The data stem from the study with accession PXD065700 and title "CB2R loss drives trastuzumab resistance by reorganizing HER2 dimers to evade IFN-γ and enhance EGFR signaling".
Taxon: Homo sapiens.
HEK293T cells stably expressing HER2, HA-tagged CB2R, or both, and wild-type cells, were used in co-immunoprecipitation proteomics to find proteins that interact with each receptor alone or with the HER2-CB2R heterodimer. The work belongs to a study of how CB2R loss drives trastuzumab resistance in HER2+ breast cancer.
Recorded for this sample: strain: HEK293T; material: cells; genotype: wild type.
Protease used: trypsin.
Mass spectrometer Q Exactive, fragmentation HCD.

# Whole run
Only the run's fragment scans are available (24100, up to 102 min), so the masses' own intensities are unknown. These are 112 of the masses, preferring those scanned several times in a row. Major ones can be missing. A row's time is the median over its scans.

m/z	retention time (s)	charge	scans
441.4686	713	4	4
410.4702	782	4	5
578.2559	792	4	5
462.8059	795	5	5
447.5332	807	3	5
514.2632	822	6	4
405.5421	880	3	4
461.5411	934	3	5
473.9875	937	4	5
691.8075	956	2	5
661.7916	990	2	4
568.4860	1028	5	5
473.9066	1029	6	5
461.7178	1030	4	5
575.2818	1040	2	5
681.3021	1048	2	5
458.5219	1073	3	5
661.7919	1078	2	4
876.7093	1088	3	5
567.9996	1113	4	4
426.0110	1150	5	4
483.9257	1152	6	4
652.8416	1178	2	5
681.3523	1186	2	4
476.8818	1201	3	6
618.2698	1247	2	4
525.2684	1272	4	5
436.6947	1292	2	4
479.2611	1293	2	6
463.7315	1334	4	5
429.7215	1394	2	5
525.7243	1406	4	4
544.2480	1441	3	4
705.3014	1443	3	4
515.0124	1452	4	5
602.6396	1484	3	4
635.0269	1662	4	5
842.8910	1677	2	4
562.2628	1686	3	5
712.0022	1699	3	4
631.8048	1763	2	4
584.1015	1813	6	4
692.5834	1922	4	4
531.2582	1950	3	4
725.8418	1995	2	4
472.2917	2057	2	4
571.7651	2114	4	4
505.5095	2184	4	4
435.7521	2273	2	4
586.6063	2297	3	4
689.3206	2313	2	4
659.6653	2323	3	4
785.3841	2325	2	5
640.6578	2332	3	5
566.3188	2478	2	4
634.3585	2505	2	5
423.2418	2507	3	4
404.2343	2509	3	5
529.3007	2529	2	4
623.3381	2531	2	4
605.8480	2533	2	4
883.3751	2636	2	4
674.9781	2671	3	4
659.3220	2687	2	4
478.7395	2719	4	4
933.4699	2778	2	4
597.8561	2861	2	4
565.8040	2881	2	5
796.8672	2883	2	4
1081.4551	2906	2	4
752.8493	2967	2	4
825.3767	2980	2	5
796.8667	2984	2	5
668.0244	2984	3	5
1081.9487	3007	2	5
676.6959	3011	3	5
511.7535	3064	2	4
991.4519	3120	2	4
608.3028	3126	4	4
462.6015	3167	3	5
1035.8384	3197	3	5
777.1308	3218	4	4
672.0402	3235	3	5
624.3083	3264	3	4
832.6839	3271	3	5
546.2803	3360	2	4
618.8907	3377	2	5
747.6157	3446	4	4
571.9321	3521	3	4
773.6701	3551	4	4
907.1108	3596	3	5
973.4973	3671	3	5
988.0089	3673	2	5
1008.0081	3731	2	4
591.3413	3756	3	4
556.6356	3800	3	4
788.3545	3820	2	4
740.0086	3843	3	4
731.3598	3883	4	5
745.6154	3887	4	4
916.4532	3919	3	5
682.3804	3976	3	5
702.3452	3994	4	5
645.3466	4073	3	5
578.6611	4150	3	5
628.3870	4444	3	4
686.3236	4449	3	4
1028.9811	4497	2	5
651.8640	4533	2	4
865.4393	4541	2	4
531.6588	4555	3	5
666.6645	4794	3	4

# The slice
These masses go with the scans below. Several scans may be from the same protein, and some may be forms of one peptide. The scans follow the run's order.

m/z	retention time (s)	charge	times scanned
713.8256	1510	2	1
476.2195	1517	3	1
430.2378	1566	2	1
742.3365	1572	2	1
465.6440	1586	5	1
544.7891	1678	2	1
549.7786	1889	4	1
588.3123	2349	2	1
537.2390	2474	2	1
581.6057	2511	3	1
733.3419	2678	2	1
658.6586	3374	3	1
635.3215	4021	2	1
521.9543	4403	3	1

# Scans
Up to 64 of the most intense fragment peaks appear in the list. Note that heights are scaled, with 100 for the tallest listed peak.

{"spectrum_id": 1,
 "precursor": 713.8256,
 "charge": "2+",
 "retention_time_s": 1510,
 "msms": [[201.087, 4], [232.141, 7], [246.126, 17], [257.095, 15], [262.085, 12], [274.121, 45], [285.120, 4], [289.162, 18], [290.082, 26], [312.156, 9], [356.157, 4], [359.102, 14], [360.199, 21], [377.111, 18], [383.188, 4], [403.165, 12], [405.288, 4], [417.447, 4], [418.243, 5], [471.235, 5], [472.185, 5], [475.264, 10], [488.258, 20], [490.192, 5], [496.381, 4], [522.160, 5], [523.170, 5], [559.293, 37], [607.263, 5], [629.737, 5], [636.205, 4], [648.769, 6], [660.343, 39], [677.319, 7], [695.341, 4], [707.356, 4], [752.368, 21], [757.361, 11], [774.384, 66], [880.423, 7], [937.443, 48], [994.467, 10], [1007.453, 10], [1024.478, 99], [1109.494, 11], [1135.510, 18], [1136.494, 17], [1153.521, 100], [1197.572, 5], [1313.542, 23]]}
Suggested sequence: IC[+57.0215]ESYNTAQAGGR, almost certain
Peak annotations: 232.141 = y2 | 246.126 = a2 | 262.085 = int. C[+57.0215]E-CO | 274.121 = b2 | 289.162 = y3 | 290.082 = int. C[+57.0215]E | 359.102 = int. C[+57.0215]ES-H2O | 360.199 = y4 | 377.111 = int. C[+57.0215]ES | 403.165 = b3 | 471.235 = y5-NH3 | 472.185 = b4-H2O | 488.258 = y5 | 490.192 = b4 | 559.293 = y6 | 648.769 = y12-NH3^2 | 660.343 = y7 | 757.361 = y8-NH3 | 774.384 = y8 | 937.443 = y9 | 1007.453 = y10-NH3 | 1024.478 = y10 | 1135.510 = y11-H2O | 1136.494 = y11-NH3 | 1153.521 = y11 | 1313.542 = y12
Probably mixed in: DGM[+15.9949]DNQGGYGSVGR/2 at m/z 714.80, with 418.243 = y4 | 475.264 = y5 | 695.341 = y7 | 752.368 = y8 | 880.423 = y9 | 994.467 = y10 | 1109.494 = y11

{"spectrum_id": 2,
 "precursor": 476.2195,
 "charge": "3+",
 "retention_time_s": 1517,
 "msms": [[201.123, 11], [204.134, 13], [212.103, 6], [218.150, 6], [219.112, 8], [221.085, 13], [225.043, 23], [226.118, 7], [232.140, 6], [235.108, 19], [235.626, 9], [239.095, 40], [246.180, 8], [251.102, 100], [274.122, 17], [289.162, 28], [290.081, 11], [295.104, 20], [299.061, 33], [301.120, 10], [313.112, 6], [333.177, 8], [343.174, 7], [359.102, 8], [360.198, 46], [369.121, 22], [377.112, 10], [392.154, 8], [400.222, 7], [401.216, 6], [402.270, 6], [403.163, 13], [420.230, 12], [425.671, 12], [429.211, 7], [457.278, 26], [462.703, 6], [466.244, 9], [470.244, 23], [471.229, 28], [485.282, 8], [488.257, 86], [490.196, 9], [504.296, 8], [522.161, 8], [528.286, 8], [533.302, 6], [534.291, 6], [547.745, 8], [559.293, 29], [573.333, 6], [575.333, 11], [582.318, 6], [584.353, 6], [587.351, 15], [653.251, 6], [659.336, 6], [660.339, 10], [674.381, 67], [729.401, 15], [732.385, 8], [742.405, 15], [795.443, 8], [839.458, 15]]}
Same neutral mass as scan 1, in a different charge state and at about the same time. The peaks in common include that scan's b3, b4, y2, y3, y4, y5, y6 and y7.
Suggested sequence: IC[+57.0215]ESYNTAQAGGR, almost certain
Peak annotations: 232.140 = y2 | 274.122 = b2 | 289.162 = y3 | 343.174 = y4-NH3 | 359.102 = int. C[+57.0215]ES-H2O | 360.198 = y4 | 377.112 = int. C[+57.0215]ES | 403.163 = b3 | 471.229 = y5-NH3 | 488.257 = y5 | 490.196 = b4 | 559.293 = y6 | 660.339 = y7

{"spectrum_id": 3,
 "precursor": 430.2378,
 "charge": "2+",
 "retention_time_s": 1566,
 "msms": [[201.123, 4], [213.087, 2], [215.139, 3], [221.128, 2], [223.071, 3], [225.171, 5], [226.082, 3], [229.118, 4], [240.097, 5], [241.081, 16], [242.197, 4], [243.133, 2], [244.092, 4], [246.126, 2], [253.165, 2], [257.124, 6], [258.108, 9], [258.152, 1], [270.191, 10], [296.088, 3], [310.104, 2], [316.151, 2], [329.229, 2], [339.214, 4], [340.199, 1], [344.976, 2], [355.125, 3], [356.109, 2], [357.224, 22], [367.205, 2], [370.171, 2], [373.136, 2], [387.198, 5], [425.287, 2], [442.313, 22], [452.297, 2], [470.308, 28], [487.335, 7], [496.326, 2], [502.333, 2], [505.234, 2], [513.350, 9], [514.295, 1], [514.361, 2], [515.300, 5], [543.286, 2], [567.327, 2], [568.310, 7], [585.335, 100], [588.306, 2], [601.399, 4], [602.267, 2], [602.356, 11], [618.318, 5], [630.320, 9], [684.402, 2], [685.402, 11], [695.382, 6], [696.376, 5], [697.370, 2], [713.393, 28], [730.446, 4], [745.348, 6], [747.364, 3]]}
Suggested sequence: RISLDQQ, almost certain
Peak annotations: 201.123 = int. IS | 229.118 = int. LD | 242.197 = a2 | 244.092 = int. DQ | 253.165 = b2-NH3 | 257.124 = y2-H2O | 258.108 = y2-NH3 | 270.191 = b2 | 316.151 = int. SLD | 329.229 = a3 | 339.214 = b3-H2O | 340.199 = b3-NH3 | 357.224 = b3 | 373.136 = y3-NH3 | 442.313 = a4 | 452.297 = b4-H2O | 470.308 = b4 | 567.327 = b5-H2O | 568.310 = b5-NH3 | 585.335 = b5 | 685.402 = a6 | 695.382 = b6-H2O | 713.393 = b6

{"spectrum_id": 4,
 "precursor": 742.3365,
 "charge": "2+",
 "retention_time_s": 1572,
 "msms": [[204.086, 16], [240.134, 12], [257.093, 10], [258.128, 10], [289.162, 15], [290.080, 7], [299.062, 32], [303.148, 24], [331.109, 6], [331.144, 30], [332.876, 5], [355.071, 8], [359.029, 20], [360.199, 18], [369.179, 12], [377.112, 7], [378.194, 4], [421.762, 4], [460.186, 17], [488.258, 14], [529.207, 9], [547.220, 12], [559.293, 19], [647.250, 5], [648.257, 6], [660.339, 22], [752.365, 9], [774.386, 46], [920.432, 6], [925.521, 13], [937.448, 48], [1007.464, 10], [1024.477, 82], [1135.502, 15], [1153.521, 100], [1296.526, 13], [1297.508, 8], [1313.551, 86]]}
Relative to scan 2, this peptide measures about 57.02 Da heavier. The peaks in common include that scan's y3, y4, y5, y6 and y7. Moved by the same mass: scan 2's b2 to 331.144, b3 to 460.186, b4 to 547.220.
Suggested sequence: [+57.0215]-IC[+57.0215]ESYNTAQAGGR, highly likely
Peak annotations: 289.162 = y3 | 290.080 = int. C[+57.0215]E | 303.148 = a2 | 331.144 = b2 | 360.199 = y4 | 377.112 = int. C[+57.0215]ES | 460.186 = b3 | 488.258 = y5 | 529.207 = b4-H2O | 547.220 = b4 | 559.293 = y6 | 660.339 = y7 | 774.386 = y8 | 920.432 = y9-NH3 | 937.448 = y9 | 1007.464 = y10-NH3 | 1024.477 = y10 | 1135.502 = y11-H2O | 1153.521 = y11 | 1296.526 = y12-NH3 | 1313.551 = y12

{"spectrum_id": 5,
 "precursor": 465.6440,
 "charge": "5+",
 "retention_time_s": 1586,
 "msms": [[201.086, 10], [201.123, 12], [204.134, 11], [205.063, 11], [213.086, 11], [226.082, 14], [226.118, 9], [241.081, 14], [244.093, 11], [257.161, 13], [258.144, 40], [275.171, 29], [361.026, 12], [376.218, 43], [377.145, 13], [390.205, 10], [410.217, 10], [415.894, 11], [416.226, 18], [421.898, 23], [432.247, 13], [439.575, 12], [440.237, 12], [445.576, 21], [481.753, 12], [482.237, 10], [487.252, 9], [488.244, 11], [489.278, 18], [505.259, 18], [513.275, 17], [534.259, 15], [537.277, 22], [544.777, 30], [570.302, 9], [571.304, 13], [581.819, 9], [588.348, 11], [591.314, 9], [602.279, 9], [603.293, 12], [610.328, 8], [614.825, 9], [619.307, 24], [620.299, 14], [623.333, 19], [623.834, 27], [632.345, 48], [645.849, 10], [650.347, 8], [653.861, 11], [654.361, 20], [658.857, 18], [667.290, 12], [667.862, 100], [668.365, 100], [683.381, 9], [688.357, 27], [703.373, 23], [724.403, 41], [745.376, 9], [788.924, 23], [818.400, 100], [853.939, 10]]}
Suggested sequence: KSEHLSVRPQTALEENETQK, almost certain
Peak annotations: 201.123 = int. LS | 226.082 = int. EN-H2O | 226.118 = int. PQ | 244.093 = int. EN | 257.161 = y2-H2O | 258.144 = y2-NH3 | 275.171 = y2 | 376.218 = y3 | 421.898 = b11^3 | 445.576 = b12^3 | 482.237 = b4 | 487.252 = y4-H2O | 505.259 = y4 | 581.819 = b10^2 | 602.279 = y5-NH3 | 619.307 = y5 | 623.333 = b11-H2O^2 | 623.834 = b11-NH3^2 | 632.345 = b11^2 | 658.857 = b12-H2O^2 | 667.862 = b12^2 | 668.365 = b12^2 iso1 | 724.403 = b13^2 | 788.924 = b14^2

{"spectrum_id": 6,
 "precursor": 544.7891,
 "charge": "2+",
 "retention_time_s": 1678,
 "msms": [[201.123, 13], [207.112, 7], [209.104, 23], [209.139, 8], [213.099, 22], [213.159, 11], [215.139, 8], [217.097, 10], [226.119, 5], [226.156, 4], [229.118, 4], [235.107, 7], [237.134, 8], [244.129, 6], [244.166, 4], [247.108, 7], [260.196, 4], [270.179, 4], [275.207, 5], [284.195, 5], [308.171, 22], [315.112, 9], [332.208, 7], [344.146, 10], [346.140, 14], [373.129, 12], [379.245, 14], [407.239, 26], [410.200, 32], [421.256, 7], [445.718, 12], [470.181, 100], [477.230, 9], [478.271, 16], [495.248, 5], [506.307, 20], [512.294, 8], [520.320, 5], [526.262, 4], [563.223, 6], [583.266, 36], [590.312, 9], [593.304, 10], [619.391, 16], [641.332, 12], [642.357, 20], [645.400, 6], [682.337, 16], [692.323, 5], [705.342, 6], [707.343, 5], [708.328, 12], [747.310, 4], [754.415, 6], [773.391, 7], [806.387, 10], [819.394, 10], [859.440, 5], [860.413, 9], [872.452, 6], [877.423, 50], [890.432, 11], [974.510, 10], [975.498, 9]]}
Suggested sequence: VVAHVLPC[+57.0215]GH, almost certain
Peak annotations: 209.104 = int. AH | 209.139 = int. HV-CO | 213.099 = y2 | 213.159 = int. VL | 237.134 = int. HV | 270.179 = b3 | 308.171 = int. VAH | 315.112 = int. PC[+57.0215]G | 373.129 = y3 | 379.245 = a4 | 407.239 = b4 | 410.200 = y7^2 | 421.256 = int. AHVL | 445.718 = y8^2 | 470.181 = y4 | 495.248 = y9^2 | 506.307 = b5 | 583.266 = y5 | 619.391 = b6 | 682.337 = y6 | 819.394 = y7 | 890.432 = y8

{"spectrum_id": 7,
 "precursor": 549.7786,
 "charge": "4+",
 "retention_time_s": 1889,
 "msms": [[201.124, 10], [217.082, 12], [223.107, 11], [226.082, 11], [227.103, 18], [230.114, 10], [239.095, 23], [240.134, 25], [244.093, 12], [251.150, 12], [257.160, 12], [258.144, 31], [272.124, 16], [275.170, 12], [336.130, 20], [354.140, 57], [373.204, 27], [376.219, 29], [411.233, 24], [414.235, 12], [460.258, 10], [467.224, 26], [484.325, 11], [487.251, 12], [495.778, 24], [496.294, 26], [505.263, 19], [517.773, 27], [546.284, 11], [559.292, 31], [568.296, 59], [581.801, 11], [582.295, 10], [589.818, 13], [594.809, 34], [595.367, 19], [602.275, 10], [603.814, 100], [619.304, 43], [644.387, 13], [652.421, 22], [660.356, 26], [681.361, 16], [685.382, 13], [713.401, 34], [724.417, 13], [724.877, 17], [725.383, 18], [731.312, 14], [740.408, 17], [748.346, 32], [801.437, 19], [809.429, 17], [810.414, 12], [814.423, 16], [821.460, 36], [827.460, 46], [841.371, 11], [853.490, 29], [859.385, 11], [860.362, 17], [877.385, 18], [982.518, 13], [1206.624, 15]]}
Relative to scan 5, the neutral mass is about 128.10 Da lighter. Recurring here: that scan's y2, y3, y4 and y5. Shifted by that mass, divided by the ion's charge: that scan's b4 to 354.140 (b3 here), b10^2 to 517.773 (b9^2 here), b11^2 to 568.296 (b10^2 here), b12^2 to 603.814 (b11^2 here), b13^2 to 660.356 (b12^2 here).
Suggested sequence: SEHLSVRPQTALEENETQK, almost certain
Peak annotations: 201.124 = int. LS | 217.082 = b2 | 226.082 = int. EN-H2O | 230.114 = int. QT | 244.093 = int. EN | 251.150 = int. HL | 257.160 = y2-H2O | 258.144 = y2-NH3 | 275.170 = y2 | 336.130 = b3-H2O | 354.140 = b3 | 376.219 = y3 | 414.235 = int. QTAL | 467.224 = b4 | 487.251 = y4-H2O | 505.263 = y4 | 517.773 = b9^2 | 559.292 = b10-H2O^2 | 568.296 = b10^2 | 594.809 = b11-H2O^2 | 602.275 = y5-NH3 | 603.814 = b11^2 | 619.304 = y5 | 660.356 = b12^2 | 724.877 = b13^2 | 725.383 = b13^2 iso1 | 748.346 = y6 | 809.429 = b7 | 859.385 = y7-H2O | 860.362 = y7-NH3 | 877.385 = y7 | 1206.624 = b11

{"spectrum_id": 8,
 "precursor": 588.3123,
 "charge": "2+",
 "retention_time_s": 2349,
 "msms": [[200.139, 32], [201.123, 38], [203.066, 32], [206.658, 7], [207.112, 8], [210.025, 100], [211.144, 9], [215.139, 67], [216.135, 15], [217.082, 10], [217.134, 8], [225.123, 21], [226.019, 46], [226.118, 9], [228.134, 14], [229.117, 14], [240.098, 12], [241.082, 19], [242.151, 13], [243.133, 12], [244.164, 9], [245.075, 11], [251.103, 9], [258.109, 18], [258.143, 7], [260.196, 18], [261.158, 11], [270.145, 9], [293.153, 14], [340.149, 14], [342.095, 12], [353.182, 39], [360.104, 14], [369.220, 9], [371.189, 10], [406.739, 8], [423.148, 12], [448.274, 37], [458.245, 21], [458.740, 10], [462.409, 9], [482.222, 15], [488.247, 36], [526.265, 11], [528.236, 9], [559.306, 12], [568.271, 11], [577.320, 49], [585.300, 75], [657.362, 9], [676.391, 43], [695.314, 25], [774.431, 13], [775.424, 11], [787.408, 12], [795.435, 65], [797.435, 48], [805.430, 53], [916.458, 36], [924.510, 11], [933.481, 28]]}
Suggested sequence: ELQEVESTLK, almost certain
Peak annotations: 215.139 = a2 | 225.123 = b2-H2O | 243.133 = b2 | 260.196 = y2 | 353.182 = b3-H2O | 371.189 = b3 | 448.274 = y4 | 458.245 = y8-H2O^2 | 458.740 = y8-NH3^2 | 482.222 = b4-H2O | 559.306 = y5-H2O | 577.320 = y5 | 676.391 = y6 | 787.408 = y7-H2O | 805.430 = y7 | 916.458 = y8-NH3 | 933.481 = y8

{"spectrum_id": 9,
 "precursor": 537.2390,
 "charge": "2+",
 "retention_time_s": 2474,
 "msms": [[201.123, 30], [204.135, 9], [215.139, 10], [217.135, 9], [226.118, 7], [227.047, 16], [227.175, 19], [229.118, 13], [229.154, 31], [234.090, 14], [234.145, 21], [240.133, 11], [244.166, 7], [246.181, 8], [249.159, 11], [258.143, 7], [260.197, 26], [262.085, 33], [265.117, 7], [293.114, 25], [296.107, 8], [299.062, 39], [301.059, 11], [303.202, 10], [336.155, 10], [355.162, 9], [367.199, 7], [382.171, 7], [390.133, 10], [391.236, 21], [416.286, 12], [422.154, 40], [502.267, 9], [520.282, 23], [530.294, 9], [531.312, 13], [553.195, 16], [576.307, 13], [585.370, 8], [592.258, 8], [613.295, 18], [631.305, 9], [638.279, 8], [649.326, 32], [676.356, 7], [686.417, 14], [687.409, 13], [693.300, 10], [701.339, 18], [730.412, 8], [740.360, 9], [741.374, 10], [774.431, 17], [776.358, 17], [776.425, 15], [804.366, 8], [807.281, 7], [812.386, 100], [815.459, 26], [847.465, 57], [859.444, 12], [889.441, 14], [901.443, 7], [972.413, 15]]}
Suggested sequence: TC[+57.0215]YEEMLK, almost certain
Peak annotations: 234.090 = a2 | 260.197 = y2 | 262.085 = b2 | 390.133 = int. EEM | 391.236 = y3 | 422.154 = int. YEE | 502.267 = y4-H2O | 520.282 = y4 | 553.195 = int. YEEM | 631.305 = y5-H2O | 649.326 = y5 | 812.386 = y6 | 972.413 = y7

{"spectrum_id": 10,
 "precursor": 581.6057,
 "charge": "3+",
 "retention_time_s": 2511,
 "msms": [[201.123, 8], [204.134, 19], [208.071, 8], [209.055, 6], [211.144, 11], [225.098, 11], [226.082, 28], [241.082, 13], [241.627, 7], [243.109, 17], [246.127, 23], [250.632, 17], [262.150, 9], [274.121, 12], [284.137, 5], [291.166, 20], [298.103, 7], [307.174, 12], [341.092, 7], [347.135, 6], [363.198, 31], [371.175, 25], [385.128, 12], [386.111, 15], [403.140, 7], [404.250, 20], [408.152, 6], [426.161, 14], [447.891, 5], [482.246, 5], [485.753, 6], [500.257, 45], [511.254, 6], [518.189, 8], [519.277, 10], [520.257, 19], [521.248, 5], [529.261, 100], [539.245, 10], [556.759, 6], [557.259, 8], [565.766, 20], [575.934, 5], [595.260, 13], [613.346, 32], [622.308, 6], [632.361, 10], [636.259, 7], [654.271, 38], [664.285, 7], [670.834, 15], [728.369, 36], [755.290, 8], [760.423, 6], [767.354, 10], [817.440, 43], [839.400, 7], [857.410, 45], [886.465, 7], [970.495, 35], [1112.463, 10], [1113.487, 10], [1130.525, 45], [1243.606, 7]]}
Suggested sequence: QNC[+57.0215]PIC[+57.0215]LEDIHTSR, almost certain
Peak annotations: 211.144 = int. PI | 225.098 = b2-H2O | 226.082 = b2-NH3 | 241.627 = y4-H2O^2 | 243.109 = b2 | 246.127 = int. IC[+57.0215]-CO | 250.632 = y4^2 | 262.150 = y2 | 274.121 = int. IC[+57.0215] | 307.174 = y5^2 | 363.198 = y3 | 371.175 = int. C[+57.0215]PI | 385.128 = b3-H2O | 386.111 = b3-NH3 | 403.140 = b3 | 482.246 = y4-H2O | 485.753 = y8^2 | 500.257 = y4 | 518.189 = int. C[+57.0215]LED | 556.759 = y9-H2O^2 | 557.259 = y9-H2O^2 iso1 | 565.766 = y9^2 | 595.260 = b5-H2O | 613.346 = y5 | 622.308 = y10^2 | 670.834 = y11^2 | 728.369 = y6 | 755.290 = b6-H2O | 839.400 = y7-H2O | 857.410 = y7 | 970.495 = y8 | 1130.525 = y9 | 1243.606 = y10

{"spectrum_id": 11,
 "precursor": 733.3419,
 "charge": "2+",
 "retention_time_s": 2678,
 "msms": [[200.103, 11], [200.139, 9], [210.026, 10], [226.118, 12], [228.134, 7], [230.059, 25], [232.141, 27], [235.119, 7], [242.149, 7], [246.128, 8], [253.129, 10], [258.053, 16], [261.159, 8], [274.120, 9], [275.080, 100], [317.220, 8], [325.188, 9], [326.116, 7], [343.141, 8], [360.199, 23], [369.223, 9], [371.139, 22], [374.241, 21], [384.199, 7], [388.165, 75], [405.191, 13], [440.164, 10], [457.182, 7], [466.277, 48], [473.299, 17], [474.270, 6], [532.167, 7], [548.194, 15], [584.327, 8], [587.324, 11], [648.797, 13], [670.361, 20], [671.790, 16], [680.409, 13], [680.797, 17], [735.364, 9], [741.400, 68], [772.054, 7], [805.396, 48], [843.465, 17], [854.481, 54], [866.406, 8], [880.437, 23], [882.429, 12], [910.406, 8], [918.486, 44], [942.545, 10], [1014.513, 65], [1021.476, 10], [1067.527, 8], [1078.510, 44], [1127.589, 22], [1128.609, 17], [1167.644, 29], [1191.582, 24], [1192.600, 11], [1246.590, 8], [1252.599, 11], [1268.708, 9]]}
Suggested sequence: C[+57.0215]NLC[+57.0215]LAM[+15.9949]NLQGR, almost certain
Peak annotations: 232.141 = y2 | 258.053 = b2-NH3 | 275.080 = b2 | 360.199 = y3 | 371.139 = b3-NH3 | 388.165 = b3 | 548.194 = b4 | 587.324 = y5 | 670.361 = y6-CH4SO | 741.400 = y7-CH4SO | 805.396 = y7 | 854.481 = y8-CH4SO | 918.486 = y8 | 1014.513 = y9-CH4SO | 1078.510 = y9 | 1127.589 = y10-CH4SO

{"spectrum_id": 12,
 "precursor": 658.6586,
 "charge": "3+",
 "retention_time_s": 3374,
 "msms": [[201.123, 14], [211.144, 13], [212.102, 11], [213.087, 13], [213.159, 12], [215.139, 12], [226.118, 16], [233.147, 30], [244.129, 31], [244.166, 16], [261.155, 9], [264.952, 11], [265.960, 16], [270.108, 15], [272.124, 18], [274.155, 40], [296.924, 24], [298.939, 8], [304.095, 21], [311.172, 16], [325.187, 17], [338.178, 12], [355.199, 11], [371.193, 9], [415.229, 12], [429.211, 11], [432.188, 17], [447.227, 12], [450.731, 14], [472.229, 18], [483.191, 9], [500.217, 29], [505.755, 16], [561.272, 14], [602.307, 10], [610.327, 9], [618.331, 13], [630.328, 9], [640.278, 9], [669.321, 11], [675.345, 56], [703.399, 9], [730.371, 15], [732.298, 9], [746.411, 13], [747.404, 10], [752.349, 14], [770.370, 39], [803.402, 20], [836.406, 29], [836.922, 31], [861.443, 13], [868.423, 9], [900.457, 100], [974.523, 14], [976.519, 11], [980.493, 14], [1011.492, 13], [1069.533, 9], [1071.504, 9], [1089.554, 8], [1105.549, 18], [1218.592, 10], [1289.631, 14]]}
Suggested sequence: [+42.0106]-M[+15.9949]NPVYSPVQPGAPYGNPK, highly likely
Peak annotations: 226.118 = int. PGA | 244.166 = y2 | 304.095 = b2 | 311.172 = int. NPV | 325.187 = int. PVQ | 338.178 = y6^2 | 415.229 = y4 | 432.188 = int. PYGN | 447.227 = int. PVYS | 450.731 = y9^2 | 483.191 = b4-NH3 | 500.217 = b4 | 561.272 = y5-NH3 | 675.345 = y6 | 732.298 = b6-H2O | 803.402 = y8 | 900.457 = y9 | 1011.492 = y10-NH3

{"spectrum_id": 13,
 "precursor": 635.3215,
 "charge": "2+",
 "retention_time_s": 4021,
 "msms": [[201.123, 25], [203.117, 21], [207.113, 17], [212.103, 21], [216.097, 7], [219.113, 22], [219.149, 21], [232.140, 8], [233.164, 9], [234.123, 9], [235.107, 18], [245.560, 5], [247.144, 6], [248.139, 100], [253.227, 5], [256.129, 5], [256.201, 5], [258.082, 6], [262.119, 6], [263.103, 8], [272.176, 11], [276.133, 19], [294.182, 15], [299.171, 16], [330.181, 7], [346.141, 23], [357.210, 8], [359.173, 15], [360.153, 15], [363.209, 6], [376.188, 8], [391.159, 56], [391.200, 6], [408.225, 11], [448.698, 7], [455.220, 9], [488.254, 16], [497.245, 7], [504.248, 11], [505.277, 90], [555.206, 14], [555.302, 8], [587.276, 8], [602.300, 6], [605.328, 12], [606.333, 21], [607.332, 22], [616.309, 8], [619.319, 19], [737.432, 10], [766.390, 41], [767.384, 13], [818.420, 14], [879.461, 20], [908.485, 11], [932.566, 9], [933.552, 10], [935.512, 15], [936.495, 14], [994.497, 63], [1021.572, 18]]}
Suggested sequence: [+57.0215]-AFDLFNPNFK, more likely than not
Peak annotations: 212.103 = int. NP | 234.123 = int. FN-CO | 235.107 = int. FD-CO | 248.139 = a2 | 262.119 = int. FN | 263.103 = int. FD | 276.133 = b2 | 294.182 = y2 | 359.173 = int. FNP | 376.188 = int. FDL | 391.159 = b3 | 391.200 = y3-NH3 | 408.225 = y3 | 488.254 = y4-NH3 | 504.248 = b4 | 505.277 = y4 | 602.300 = y5-NH3 | 619.319 = y5 | 766.390 = y6 | 879.461 = y7 | 994.497 = y8

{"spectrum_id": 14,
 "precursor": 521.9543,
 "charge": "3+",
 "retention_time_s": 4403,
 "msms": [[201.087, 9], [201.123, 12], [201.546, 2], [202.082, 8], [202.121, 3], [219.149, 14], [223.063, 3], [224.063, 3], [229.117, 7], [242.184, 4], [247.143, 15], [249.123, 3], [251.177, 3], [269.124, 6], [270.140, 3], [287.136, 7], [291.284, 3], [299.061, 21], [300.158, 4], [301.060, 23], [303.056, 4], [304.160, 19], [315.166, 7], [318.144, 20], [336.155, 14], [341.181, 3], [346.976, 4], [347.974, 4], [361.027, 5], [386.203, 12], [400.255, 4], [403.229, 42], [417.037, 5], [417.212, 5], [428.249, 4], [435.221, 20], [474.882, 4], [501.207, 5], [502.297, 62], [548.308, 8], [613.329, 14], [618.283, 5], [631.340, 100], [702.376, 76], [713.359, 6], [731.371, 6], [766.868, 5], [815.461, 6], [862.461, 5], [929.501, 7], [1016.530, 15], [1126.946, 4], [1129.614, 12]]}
Suggested sequence: STFVLSNLAEVVER, almost certain
Peak annotations: 201.087 = int. AE | 201.123 = int. LS | 202.082 = int. SN | 202.121 = y3^2 | 219.149 = int. FV-CO | 229.117 = int. EV | 247.143 = int. FV | 249.123 = int. TF | 287.136 = y2-NH3 | 304.160 = y2 | 315.166 = int. LSN | 318.144 = b3-H2O | 336.155 = b3 | 386.203 = y3-NH3 | 403.229 = y3 | 417.212 = b4-H2O | 428.249 = int. LSNL | 435.221 = b4 | 502.297 = y4 | 548.308 = b5 | 613.329 = y5-H2O | 631.340 = y5 | 702.376 = y6 | 731.371 = b7-H2O | 815.461 = y7 | 862.461 = b8 | 929.501 = y8 | 1016.530 = y9 | 1129.614 = y10

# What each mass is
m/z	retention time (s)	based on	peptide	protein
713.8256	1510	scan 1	IC[+57.0215]ESYNTAQAGGR	RCHY1
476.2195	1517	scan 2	IC[+57.0215]ESYNTAQAGGR	RCHY1
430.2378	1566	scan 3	RISLDQQ	RCHY1
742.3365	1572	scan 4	[+57.0215]-IC[+57.0215]ESYNTAQAGGR	RCHY1
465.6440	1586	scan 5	KSEHLSVRPQTALEENETQK	MRPS23
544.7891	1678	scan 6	VVAHVLPC[+57.0215]GH	RCHY1
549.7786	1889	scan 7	SEHLSVRPQTALEENETQK	MRPS23
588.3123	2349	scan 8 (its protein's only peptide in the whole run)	ELQEVESTLK	NGRN (rests on one peptide)
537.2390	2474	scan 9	TC[+57.0215]YEEMLK	RCHY1
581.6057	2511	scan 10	QNC[+57.0215]PIC[+57.0215]LEDIHTSR	RCHY1
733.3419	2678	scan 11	C[+57.0215]NLC[+57.0215]LAM[+15.9949]NLQGR	RCHY1
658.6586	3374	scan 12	[+42.0106]-M[+15.9949]NPVYSPVQPGAPYGNPK	FAM168A
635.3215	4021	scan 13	[+57.0215]-AFDLFNPNFK (uncertain)	MRPS23, if the peptide is right
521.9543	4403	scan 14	STFVLSNLAEVVER	FBXO22

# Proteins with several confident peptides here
- Scans 1, 2, 3, 4, 6, 9, 10 and 11: 6 peptides of RING finger and CHY zinc finger domain-containing protein 1 (RCHY1, Q96PM5). These scans cover residues 122-133, 143-166, 171-178 and 242-261 of its 261 residues.
- Scans 5 and 7: 2 peptides of Small ribosomal subunit protein mS23 (MRPS23, Q9Y3D9). These scans cover residues 150-169 of its 190 residues. Scan 13 may belong here too.